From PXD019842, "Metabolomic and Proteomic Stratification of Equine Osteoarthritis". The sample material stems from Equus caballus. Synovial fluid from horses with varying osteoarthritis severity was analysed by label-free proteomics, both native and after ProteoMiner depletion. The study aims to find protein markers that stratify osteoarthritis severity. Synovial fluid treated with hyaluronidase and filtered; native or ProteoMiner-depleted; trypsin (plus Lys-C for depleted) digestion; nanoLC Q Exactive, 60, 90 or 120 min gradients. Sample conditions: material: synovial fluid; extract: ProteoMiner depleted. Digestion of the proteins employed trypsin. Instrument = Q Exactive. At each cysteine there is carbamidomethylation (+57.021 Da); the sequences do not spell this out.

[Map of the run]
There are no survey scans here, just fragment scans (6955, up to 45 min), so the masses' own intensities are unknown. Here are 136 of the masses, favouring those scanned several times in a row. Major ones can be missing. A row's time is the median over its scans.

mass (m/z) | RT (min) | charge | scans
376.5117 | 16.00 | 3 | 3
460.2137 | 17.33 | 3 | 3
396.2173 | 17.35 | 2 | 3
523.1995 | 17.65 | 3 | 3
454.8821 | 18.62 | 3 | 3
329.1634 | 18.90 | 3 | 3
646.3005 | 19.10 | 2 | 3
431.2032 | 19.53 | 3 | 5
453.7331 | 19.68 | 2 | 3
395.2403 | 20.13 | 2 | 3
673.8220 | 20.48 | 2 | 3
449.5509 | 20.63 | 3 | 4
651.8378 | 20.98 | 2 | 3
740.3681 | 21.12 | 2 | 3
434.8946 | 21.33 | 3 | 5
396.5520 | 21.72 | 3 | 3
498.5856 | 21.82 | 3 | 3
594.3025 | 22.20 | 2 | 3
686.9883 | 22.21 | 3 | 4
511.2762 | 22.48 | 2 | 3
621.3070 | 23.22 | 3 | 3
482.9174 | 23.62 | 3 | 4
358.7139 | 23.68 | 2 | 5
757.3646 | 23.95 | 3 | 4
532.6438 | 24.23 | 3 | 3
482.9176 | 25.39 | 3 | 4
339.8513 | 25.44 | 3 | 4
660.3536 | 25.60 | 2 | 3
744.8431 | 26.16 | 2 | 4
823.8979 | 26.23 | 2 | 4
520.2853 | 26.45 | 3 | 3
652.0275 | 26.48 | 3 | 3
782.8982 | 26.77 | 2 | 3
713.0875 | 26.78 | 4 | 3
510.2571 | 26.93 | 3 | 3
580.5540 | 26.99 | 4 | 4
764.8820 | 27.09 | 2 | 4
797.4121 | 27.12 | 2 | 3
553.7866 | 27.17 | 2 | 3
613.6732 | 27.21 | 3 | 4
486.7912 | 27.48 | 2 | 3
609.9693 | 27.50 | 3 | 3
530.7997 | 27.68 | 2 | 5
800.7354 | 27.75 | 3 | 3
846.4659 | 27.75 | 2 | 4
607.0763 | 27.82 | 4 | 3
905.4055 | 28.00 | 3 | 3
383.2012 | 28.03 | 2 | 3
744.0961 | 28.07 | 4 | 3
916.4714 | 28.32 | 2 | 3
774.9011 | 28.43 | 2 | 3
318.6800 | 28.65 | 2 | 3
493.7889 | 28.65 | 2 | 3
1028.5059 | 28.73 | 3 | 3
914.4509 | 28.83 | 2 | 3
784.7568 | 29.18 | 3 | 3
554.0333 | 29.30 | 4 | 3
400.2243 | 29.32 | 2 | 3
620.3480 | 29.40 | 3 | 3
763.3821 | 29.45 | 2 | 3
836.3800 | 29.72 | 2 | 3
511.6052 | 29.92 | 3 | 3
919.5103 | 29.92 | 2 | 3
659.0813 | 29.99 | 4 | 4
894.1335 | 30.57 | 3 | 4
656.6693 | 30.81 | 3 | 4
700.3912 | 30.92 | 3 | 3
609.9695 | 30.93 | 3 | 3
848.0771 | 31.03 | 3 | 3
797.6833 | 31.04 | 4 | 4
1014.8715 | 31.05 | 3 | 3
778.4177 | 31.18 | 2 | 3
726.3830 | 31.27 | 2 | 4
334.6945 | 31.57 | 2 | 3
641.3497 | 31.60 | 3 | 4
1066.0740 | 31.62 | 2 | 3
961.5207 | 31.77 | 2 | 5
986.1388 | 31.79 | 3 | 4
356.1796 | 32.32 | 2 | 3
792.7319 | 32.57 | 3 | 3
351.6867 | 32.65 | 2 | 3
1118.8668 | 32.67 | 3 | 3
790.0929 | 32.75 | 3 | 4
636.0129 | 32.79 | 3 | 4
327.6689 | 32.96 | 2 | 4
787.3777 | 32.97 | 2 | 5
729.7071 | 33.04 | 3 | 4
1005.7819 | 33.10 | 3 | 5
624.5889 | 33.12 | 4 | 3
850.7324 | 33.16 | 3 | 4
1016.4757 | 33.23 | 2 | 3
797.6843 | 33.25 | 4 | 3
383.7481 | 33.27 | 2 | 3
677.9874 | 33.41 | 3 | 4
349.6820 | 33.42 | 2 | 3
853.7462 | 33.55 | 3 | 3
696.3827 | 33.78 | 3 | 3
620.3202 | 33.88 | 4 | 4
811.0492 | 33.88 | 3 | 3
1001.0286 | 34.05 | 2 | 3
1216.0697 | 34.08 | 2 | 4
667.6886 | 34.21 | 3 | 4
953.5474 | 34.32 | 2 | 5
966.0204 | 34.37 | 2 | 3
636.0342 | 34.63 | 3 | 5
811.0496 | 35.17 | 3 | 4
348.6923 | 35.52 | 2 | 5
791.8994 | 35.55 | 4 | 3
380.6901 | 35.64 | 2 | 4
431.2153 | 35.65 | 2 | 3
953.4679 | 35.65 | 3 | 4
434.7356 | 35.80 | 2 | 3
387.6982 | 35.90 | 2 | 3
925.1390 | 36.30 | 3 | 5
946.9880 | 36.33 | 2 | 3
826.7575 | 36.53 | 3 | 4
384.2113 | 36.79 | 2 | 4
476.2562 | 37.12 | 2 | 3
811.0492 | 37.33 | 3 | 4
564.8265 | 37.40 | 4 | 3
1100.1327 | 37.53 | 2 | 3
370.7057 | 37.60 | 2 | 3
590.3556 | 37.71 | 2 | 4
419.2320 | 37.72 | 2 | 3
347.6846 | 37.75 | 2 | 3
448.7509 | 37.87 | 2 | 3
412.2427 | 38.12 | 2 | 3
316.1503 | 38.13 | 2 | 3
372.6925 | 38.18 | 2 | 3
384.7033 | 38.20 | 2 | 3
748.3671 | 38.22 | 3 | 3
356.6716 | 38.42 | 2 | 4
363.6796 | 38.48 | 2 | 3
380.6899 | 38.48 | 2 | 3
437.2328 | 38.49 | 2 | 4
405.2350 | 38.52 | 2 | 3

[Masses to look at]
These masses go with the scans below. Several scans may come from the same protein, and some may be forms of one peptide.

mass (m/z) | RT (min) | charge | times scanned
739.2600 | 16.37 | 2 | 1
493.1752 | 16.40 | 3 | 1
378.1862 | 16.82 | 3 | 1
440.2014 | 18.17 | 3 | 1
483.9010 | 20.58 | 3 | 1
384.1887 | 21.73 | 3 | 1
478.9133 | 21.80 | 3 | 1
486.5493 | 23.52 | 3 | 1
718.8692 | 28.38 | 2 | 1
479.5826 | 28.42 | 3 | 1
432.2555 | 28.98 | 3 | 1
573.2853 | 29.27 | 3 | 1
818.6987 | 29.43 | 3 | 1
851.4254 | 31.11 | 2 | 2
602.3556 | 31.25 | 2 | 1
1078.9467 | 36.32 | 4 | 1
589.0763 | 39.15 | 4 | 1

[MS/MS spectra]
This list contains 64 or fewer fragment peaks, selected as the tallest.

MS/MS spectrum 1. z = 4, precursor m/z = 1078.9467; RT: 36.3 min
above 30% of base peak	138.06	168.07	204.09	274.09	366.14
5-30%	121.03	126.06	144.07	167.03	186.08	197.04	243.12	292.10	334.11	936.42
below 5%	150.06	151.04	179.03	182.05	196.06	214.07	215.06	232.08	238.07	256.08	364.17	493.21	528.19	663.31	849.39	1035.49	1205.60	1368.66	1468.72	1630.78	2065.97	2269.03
Call: N[Glycan:HexNAc5Hex4NeuAc2]GTYYVYGIVSWGLECGK at M+1
Posterior probability: 0.90
What each peak is: ox HexNAc fragment 138.06; ox HexNAc fragment 144.07; ox HexNAc-2H2O 168.07; ox HexNAc-H2O 186.08; ox HexNAc 204.09; ox NeuAc-H2O 274.09; ox NeuAc 292.10; y3 364.17; ox HexHexNAc 366.14; y4 493.21; ox Hex2HexNAc 528.19; y6 663.31; y7 849.39; y8 936.42; y9 1035.49; y11 1205.60; y12 1368.66; Y0 2065.97; Y1 2269.03

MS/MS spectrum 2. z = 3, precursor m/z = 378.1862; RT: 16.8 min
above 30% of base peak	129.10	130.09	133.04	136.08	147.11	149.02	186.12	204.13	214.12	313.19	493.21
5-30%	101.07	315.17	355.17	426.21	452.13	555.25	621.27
Call: VNVQAGACEGK
Posterior probability: 0.99
What each peak is: imm Q 101.07; y1-H2O 129.10; y1-NH3 130.09; imm C(cam) 133.04; y1 147.11; a2 186.12; y2 204.13; b2 214.12; b3 313.19; y3-H2O 315.17; y4 493.21; y6 621.27

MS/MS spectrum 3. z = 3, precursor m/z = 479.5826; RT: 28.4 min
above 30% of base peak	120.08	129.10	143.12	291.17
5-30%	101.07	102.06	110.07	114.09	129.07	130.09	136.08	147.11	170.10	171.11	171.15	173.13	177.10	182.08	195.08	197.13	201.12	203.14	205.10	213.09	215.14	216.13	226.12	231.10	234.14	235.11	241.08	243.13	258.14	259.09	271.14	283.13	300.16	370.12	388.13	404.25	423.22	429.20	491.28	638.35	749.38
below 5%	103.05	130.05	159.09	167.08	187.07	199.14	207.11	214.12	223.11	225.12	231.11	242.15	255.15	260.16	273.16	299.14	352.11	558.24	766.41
Call: GIEEELQFSLGSK
Posterior probability: 0.99
What each peak is: imm Q 101.07; imm E 102.06; imm F 120.08; y1-H2O 129.10; y1-NH3 130.09; a2 143.12; y1 147.11; b2 171.11; int(SL-CO) 173.13; int(SL) 201.12; int(FS-CO) 207.11; int(IE-CO) 215.14; y2-H2O 216.13; int(IE-H2O) 225.12; int(EE-CO) 231.10; y2 234.14; int(FS) 235.11; int(EE-H2O) 241.08; int(LQ) 242.15; int(IE) 243.13; int(SLG) 258.14; int(EE) 259.09; y3-H2O 273.16; y3 291.17; b3 300.16; int(EEE-H2O) 370.12; int(EEE) 388.13; y4 404.25; b4 429.20; y5 491.28; b5 558.24; y6 638.35; y7-NH3 749.38; y7 766.41

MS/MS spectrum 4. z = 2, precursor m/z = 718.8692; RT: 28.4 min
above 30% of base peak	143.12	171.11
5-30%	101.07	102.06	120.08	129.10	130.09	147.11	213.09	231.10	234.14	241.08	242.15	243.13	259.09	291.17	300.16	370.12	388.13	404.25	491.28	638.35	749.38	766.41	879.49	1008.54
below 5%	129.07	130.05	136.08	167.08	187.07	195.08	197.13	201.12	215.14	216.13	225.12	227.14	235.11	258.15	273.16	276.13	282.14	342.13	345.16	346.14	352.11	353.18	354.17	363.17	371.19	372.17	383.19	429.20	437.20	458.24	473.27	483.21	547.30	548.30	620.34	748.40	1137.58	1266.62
Same neutral mass as scan 3, at another charge and at about the same time. Recurring here: scan 3's b4, y1, y2, y3, y4, y5, y6 and y7.
Call: GIEEELQFSLGSK
Posterior probability: 0.99
What each peak is: imm Q 101.07; imm E 102.06; imm F 120.08; y1-H2O 129.10; y1-NH3 130.09; a2 143.12; y1 147.11; b2 171.11; int(SL) 201.12; int(IE-CO) 215.14; y2-H2O 216.13; int(IE-H2O) 225.12; int(EE-CO) 231.10; y2 234.14; int(FS) 235.11; int(EE-H2O) 241.08; int(LQ) 242.15; int(IE) 243.13; int(SLG) 258.15; int(EE) 259.09; y3-H2O 273.16; int(QF) 276.13; b3-H2O 282.14; y3 291.17; b3 300.16; int(QFS-H2O) 345.16; int(ELQ-H2O) 353.18; int(IEE-H2O) 354.17; int(QFS) 363.17; int(EEE-H2O) 370.12; int(ELQ) 371.19; int(IEE) 372.17; int(EEE) 388.13; y4 404.25; b4 429.20; y5-H2O 473.27; y5 491.28; y6-H2O 620.34; y6 638.35; y7-H2O 748.40; y7-NH3 749.38; y7 766.41; y8 879.49; y9 1008.54; y10 1137.58; y11 1266.62

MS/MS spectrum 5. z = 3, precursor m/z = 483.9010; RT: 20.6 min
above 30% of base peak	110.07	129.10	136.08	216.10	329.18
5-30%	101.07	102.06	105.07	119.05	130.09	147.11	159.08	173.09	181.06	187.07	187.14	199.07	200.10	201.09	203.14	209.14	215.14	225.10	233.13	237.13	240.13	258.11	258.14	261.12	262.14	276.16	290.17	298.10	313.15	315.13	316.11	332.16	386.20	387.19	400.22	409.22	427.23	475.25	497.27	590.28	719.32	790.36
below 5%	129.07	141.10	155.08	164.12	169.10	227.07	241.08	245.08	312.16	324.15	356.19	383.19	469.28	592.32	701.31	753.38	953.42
Call: SQLAPYAEDAQEK
Posterior probability: 0.99
What each peak is: imm Q 101.07; imm E 102.06; y1-H2O 129.10; y1-NH3 130.09; imm Y 136.08; int(AP-CO) 141.10; y1 147.11; int(DA-CO) 159.08; int(AP) 169.10; int(AE-CO) 173.09; int(DA) 187.07; b2-NH3 199.07; int(AQ) 200.10; int(AE) 201.09; b2 216.10; int(ED-H2O) 227.07; int(PY-CO) 233.13; int(ED) 245.08; int(QE) 258.11; y2-H2O 258.14; int(PY) 261.12; y2 276.16; int(AED-H2O) 298.10; b3-NH3 312.16; int(DAQ) 315.13; int(AED) 316.11; b3 329.18; int(APY) 332.16; b4-NH3 383.19; y3-H2O 386.20; y3-NH3 387.19; b4 400.22; a5 469.28; y4 475.25; b5 497.27; y5 590.28; y6-H2O 701.31; y6 719.32; y7 790.36; y8 953.42

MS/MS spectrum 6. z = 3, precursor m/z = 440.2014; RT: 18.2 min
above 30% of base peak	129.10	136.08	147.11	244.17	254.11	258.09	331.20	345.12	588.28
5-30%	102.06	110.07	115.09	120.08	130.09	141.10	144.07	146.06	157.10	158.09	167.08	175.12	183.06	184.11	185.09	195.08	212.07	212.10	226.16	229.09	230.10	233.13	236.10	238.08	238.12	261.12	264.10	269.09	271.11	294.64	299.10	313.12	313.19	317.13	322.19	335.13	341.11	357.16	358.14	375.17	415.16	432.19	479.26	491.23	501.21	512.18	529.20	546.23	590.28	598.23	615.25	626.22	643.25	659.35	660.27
Call: NPYGNNAPCSPK
Posterior probability: 0.98
What each peak is: y1-H2O 129.10; y1-NH3 130.09; imm Y 136.08; y1 147.11; y3-H2O++ 157.10; int(SP-H2O) 167.08; a2 184.11; int(SP) 185.09; b2-NH3 195.08; b2 212.10; y2-H2O 226.16; int(NN) 229.09; int(PC-CO) 230.10; int(PY-CO) 233.13; y2 244.17; int(PC) 258.09; int(PY) 261.12; y5++ 294.64; y3-H2O 313.19; y3 331.20; int(YGN) 335.13; int(PCS) 345.12; b3-H2O 357.16; b3-NH3 358.14; b3 375.17; b4-NH3 415.16; b4 432.19; y4 491.23; b5-NH3 529.20; b5 546.23; y5 588.28; b6-NH3 643.25; b6 660.27

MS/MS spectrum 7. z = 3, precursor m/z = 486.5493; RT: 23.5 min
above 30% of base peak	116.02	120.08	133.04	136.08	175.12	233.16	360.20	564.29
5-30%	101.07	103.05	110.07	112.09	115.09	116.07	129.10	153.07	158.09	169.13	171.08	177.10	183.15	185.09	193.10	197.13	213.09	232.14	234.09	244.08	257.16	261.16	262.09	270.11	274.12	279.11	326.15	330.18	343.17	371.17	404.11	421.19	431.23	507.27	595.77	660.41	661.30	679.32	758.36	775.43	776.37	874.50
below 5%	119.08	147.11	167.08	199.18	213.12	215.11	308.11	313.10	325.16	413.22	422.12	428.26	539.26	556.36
Call: FICTCPDGFQGR
Posterior probability: 0.99
What each peak is: imm Q 101.07; imm R-NH3 112.09; imm F 120.08; imm C(cam) 133.04; y1-NH3 158.09; y1 175.12; int(PD-CO) 185.09; int(PD) 213.09; y2-NH3 215.11; y2 232.14; a2 233.16; int(CT-CO) 234.09; int(CT-H2O) 244.08; b2 261.16; int(CT) 262.09; int(PDG) 270.11; int(IC) 274.12; y3-NH3 343.17; y3 360.20; int(CTC-H2O) 404.11; b3 421.19; int(CTC) 422.12; y4 507.27; y5 564.29; y6-H2O 661.30; y6 679.32; y7-H2O 758.36; y7 776.37

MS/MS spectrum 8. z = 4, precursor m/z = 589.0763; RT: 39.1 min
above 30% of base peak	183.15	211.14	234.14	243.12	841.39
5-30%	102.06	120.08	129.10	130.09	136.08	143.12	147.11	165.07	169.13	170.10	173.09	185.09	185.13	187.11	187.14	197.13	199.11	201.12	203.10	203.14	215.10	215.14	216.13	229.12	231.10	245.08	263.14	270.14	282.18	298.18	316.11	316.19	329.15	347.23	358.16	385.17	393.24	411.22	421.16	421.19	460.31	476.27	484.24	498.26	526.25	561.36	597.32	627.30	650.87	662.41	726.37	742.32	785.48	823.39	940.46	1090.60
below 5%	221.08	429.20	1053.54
Call: VPTADLEDVLPLAEDITTILSK
Posterior probability: 0.99
What each peak is: imm E 102.06; y1-H2O 129.10; y1-NH3 130.09; y1 147.11; a2 169.13; b2 197.13; y2-H2O 216.13; y2 234.14; int(PTA) 270.14; int(PLA) 282.18; b3 298.18; int(AED) 316.11; int(ITT) 316.19; y3 347.23; int(DLE) 358.16; int(PTAD) 385.17; int(PLAE) 411.22; int(ADLE) 429.20; y4 460.31; b5 484.24; int(PTADL) 498.26; int(PLAED) 526.25; y5 561.36; b6 597.32; int(PTADLE) 627.30; y12++ 650.87; y6 662.41; b7 726.37; b8-H2O 823.39; b8 841.39; b9 940.46; b10 1053.54; y10 1090.60

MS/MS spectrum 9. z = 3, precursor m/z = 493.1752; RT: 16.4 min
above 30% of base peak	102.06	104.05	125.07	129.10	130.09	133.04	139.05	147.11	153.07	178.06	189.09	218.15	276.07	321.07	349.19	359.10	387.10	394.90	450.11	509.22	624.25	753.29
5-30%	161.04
Call: CCESTSEDCMAK
Posterior probability: 0.99
What each peak is: imm E 102.06; imm M 104.05; y1-H2O 129.10; y1-NH3 130.09; a1 133.04; y1 147.11; int(ST) 189.09; y2 218.15; int(DC) 276.07; b2 321.07; y3 349.19; b3 450.11; y4 509.22; y5 624.25; y6 753.29

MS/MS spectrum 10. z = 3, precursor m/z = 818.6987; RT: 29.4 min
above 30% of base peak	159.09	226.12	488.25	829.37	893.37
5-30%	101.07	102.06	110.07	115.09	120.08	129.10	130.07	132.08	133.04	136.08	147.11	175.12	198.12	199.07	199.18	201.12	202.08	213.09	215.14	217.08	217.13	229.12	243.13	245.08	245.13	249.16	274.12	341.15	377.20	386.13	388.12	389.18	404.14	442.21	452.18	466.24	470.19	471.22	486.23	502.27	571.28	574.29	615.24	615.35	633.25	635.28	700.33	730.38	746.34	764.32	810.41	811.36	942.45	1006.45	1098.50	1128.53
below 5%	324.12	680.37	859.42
Call: EDPQYLLDSNSWIEEM[Oxidation]PSER
Posterior probability: 0.99
What each peak is: imm Q 101.07; a1 102.06; imm Y 136.08; imm W 159.09; y1 175.12; int(PQ-CO) 198.12; int(LD-CO) 201.12; int(SN) 202.08; int(DP) 213.09; int(IE-CO) 215.14; a2 217.08; int(PQ) 226.12; int(LD) 229.12; int(IE) 243.13; b2 245.08; int(SW) 274.12; b3-H2O 324.12; int(DPQ) 341.15; int(PQY) 389.18; int(DSNS) 404.14; b4-H2O 452.18; b4 470.19; y4-NH3 471.22; y4 488.25; int(PQYL) 502.27; y5-CH4SO 571.28; b5-H2O 615.24; int(PQYLL) 615.35; b5 633.25; y5 635.28; y6-CH4SO 700.33; int(PQYLLD) 730.38; b6 746.34; y6 764.32; y7-CH4SO 829.37; b7 859.42; y7 893.37; y8-CH4SO 942.45; y8 1006.45; y9-CH4SO 1128.53

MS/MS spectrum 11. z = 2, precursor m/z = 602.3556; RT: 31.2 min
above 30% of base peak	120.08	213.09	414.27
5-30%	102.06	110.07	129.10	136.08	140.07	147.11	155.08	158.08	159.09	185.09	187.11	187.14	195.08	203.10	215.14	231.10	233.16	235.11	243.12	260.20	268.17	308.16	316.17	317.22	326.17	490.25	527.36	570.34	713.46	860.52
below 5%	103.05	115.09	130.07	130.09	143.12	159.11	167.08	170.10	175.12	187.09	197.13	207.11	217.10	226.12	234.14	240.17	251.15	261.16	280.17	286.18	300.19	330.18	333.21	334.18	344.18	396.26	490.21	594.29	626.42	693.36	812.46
Call: ETLFSVIPGLK
Posterior probability: 0.99
What each peak is: a1 102.06; imm F 120.08; y1-H2O 129.10; y1-NH3 130.09; y1 147.11; int(PG) 155.08; int(SV-CO) 159.11; int(SV) 187.11; int(TL-CO) 187.14; int(TL-H2O) 197.13; a2 203.10; int(FS-CO) 207.11; b2-H2O 213.09; int(TL) 215.14; int(FS-H2O) 217.10; b2 231.10; int(LF-CO) 233.16; int(FS) 235.11; y2 260.20; int(LF) 261.16; int(IPG) 268.17; y3-NH3 300.19; int(FSV-H2O) 316.17; y3 317.22; b3-H2O 326.17; int(FSV) 334.18; b3 344.18; y4-H2O 396.26; y4 414.27; y5 527.36; y6 626.42; y7 713.46; y8 860.52

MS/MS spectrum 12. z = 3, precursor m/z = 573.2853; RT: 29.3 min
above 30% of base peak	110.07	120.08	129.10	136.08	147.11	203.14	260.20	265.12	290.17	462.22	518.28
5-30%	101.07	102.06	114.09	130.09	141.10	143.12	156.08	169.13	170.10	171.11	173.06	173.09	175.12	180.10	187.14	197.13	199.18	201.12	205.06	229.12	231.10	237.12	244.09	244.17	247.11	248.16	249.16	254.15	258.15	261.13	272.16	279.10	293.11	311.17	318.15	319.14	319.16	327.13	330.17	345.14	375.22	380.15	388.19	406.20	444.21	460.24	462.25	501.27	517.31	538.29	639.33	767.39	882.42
Call: EYLIM[Oxidation]GLDGATYDLK
Posterior probability: 0.99
What each peak is: a1 102.06; y1-H2O 129.10; y1-NH3 130.09; imm Y 136.08; y1 147.11; int(DGA) 244.09; y2 260.20; a2 265.12; b2 293.11; int(IM[Oxidation]G) 318.15; int(DGAT) 345.14; y3 375.22; int(TYD) 380.15; b3-H2O 388.19; b3 406.20; b4-H2O 501.27; y4 538.29; y5 639.33; y7 767.39; y8 882.42

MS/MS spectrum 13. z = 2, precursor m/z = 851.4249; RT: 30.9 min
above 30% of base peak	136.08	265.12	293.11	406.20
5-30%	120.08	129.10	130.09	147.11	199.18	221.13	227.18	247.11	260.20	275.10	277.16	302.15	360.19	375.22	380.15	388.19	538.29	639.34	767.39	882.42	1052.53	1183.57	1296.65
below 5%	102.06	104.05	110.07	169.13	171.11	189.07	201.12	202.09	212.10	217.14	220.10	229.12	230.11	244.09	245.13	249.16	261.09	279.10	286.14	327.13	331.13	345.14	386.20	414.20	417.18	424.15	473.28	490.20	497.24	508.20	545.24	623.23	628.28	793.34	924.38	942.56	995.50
Against scan 12, this peptide measures about 16.00 Da lighter. Recurring here: scan 12's b3, y1, y2, y3, y4, y5, y7 and y8.
Call: EYLIMGLDGATYDLK
Posterior probability: 0.99
What each peak is: a1 102.06; imm M 104.05; y1-H2O 129.10; y1-NH3 130.09; imm Y 136.08; y1 147.11; int(GL) 171.11; int(MG) 189.07; int(LI-CO) 199.18; int(LD-CO) 201.12; int(GAT-H2O) 212.10; int(IM-CO) 217.14; int(LI) 227.18; int(LD) 229.12; int(GAT) 230.11; int(DGA) 244.09; int(IM) 245.13; int(YL-CO) 249.16; y2 260.20; a2 265.12; b2-H2O 275.10; int(YL) 277.16; int(YD) 279.10; int(GLD) 286.14; b2 293.11; int(IMG) 302.15; int(DGAT) 345.14; y3 375.22; int(TYD) 380.15; b3-H2O 388.19; b3 406.20; int(MGLD) 417.18; y4 538.29; y5 639.34; y7 767.39; y8 882.42; y9 995.50; y10 1052.53; y11 1183.57; y12 1296.65

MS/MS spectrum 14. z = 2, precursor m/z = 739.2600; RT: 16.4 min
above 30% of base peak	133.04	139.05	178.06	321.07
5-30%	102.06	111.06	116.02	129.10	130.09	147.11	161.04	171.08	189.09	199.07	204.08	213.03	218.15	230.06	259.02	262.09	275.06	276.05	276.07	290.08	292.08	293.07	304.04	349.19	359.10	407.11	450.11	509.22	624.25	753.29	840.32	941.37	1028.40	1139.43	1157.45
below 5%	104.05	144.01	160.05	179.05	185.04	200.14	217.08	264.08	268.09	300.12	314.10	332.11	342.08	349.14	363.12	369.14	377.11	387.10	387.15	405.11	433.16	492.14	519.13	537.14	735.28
Same neutral mass as scan 9, in a different charge state and at about the same time. The peaks in common include scan 9's b2, b3, y1, y2, y3, y4, y5 and y6.
Call: CCESTSEDCMAK
Posterior probability: 0.99
What each peak is: imm E 102.06; imm M 104.05; y1-H2O 129.10; y1-NH3 130.09; a1 133.04; y1 147.11; int(ST-H2O) 171.08; int(ST) 189.09; int(ES-H2O) 199.07; y2-H2O 200.14; int(ES) 217.08; y2 218.15; int(CE-CO) 262.09; int(CM-CO) 264.08; int(DC) 276.07; int(CE) 290.08; int(CM) 292.08; a2 293.07; int(SED-H2O) 314.10; b2 321.07; int(SED) 332.11; y3 349.19; int(CES-H2O) 359.10; int(CMA) 363.12; int(CES) 377.11; int(EDC-H2O) 387.10; int(EDC) 405.11; int(DCM) 407.11; int(TSED) 433.16; b3 450.11; int(SEDC) 492.14; y4 509.22; b4-H2O 519.13; b4 537.14; y5 624.25; y6-H2O 735.28; y6 753.29; y7 840.32; y8 941.37; y9 1028.40; y10-H2O 1139.43; y10 1157.45

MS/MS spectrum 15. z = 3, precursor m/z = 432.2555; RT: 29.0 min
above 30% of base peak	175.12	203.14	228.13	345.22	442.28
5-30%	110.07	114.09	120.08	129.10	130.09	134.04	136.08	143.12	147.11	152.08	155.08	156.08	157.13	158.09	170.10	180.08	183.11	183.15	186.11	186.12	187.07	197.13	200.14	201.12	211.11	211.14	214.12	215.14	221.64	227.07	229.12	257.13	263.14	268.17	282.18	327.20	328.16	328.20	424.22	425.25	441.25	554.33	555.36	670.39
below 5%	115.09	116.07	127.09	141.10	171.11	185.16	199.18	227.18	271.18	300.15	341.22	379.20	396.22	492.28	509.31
Call: LNVNIADLPGLR
Posterior probability: 0.99
What each peak is: int(PG-CO) 127.09; int(GL-CO) 143.12; int(PG) 155.08; y1-NH3 158.09; int(GL) 171.11; y1 175.12; int(LP-CO) 183.15; int(NV-CO) 186.12; int(AD) 187.07; a2 200.14; int(DL-CO) 201.12; b2-NH3 211.11; int(LP) 211.14; int(NV) 214.12; y4++ 221.64; b2 228.13; int(DL) 229.12; int(LPG) 268.17; y2-NH3 271.18; int(IAD) 300.15; b3 327.20; int(NVN) 328.16; y3-NH3 328.20; y3 345.22; b4-NH3 424.22; y4-NH3 425.25; b4 441.25; y4 442.28; b5 554.33; y5 555.36; y6 670.39

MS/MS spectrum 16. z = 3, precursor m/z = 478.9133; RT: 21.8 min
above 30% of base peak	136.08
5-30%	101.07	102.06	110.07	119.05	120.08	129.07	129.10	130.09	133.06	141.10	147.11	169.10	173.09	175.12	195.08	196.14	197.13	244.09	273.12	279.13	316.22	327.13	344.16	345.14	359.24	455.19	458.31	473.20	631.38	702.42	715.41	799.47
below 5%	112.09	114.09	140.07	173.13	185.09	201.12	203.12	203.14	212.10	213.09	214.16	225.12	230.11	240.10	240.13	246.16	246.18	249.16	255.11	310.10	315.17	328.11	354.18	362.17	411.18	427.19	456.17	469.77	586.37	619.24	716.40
Call: QTDQYPAANSLVK
Posterior probability: 0.99
What each peak is: a1 101.07; y1-H2O 129.10; y1-NH3 130.09; imm Y 136.08; int(PA-CO) 141.10; y1 147.11; int(PA) 169.10; int(SL-CO) 173.13; int(SL) 201.12; b2-H2O 212.10; b2-NH3 213.09; b2 230.11; int(PAA) 240.13; int(DQ) 244.09; y2 246.18; int(ANS-H2O) 255.11; int(ANS) 273.12; int(NSL) 315.17; b3-H2O 327.13; b3-NH3 328.11; int(AANS) 344.16; b3 345.14; int(PAAN) 354.18; b4-H2O 455.19; b4-NH3 456.17; b4 473.20; b5-NH3 619.24; y6 631.38; y7 702.42; y8 799.47
Likely co-fragmented peptide: QLEQVIAR (2+, m/z 478.78): y1 175.12; y2 246.16; y3 359.24; y4 458.31; y5 586.37; y6 715.41

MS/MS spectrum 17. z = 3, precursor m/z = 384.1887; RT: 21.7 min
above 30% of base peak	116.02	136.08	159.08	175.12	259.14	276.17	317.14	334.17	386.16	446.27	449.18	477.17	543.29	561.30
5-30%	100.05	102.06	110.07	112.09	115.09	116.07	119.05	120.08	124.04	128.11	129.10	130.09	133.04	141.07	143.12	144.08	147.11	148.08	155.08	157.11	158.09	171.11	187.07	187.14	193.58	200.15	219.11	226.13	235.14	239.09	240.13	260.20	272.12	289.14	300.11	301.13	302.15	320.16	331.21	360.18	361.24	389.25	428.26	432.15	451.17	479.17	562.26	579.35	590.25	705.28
Call: RCCLDGLTR
Posterior probability: 0.99
What each peak is: imm R-NH3 112.09; imm C(cam) 133.04; int(GL-CO) 143.12; y1-H2O 157.11; y1-NH3 158.09; int(GL) 171.11; y1 175.12; b3++ 239.09; y2-NH3 259.14; y2 276.17; a2 289.14; b2-NH3 300.11; b2 317.14; y3 389.25; y4-H2O 428.26; y4 446.27; a3 449.18; b3 477.17; y5-H2O 543.29; y5 561.30; a4 562.26; b4 590.25; b5 705.28

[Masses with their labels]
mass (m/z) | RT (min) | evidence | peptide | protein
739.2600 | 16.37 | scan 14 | CCESTSEDCMAK | Vitamin D-binding protein (F6T0P6)
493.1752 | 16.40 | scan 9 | CCESTSEDCMAK | Vitamin D-binding protein (F6T0P6)
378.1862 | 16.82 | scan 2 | VNVQAGACEGK | C4a anaphylatoxin (A0A9L0R7H5)
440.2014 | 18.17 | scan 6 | NPYGNNAPCSPK | C4a anaphylatoxin (A0A9L0R7H5)
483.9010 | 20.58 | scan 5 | SQLAPYAEDAQEK | APOA4
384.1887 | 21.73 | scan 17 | RCCLDGLTR | C4a anaphylatoxin (A0A9L0R7H5)
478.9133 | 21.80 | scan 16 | QTDQYPAANSLVK | ADIB
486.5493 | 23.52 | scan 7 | FICTCPDGFQGR | HABP2
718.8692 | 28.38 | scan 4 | GIEEELQFSLGSK | C4a anaphylatoxin (A0A9L0R7H5)
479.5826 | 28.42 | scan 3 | GIEEELQFSLGSK | C4a anaphylatoxin (A0A9L0R7H5)
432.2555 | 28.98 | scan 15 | LNVNIADLPGLR | C4a anaphylatoxin (A0A9L0R7H5)
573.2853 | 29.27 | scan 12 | EYLIM[Oxidation]GLDGATYDLK | C4a anaphylatoxin (A0A9L0R7H5)
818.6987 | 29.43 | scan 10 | EDPQYLLDSNSWIEEM[Oxidation]PSER | C4a anaphylatoxin (A0A9L0R7H5)
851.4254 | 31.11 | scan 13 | EYLIMGLDGATYDLK | C4a anaphylatoxin (A0A9L0R7H5)
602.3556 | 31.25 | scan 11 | ETLFSVIPGLK | ITIH4
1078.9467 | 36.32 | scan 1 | N[Glycan:HexNAc5Hex4NeuAc2]GTYYVYGIVSWGLECGK at M+1 | HABP2
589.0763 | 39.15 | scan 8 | VPTADLEDVLPLAEDITTILSK | Vitamin D-binding protein (F6T0P6)

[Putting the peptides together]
- Scans 1 and 7: 2 peptides of Factor VII-activating protease (HABP2, A0A5F5PJC3). These scans cover residues 133-144 and 477-494 of its 519 residues.
- Scans 2, 3, 4, 6, 10, 12, 13, 15 and 17: 7 peptides of C4a anaphylatoxin (LOC100059239, A0A9L0R7H5). These scans cover residues 60-71, 326-337, 560-570, 701-709, 1353-1365 and 1682-1716 of its 1744 residues.
- Scans 8, 9 and 14: 2 peptides of Vitamin D-binding protein (GC, F6T0P6). These scans cover residues 257-290 of its 488 residues.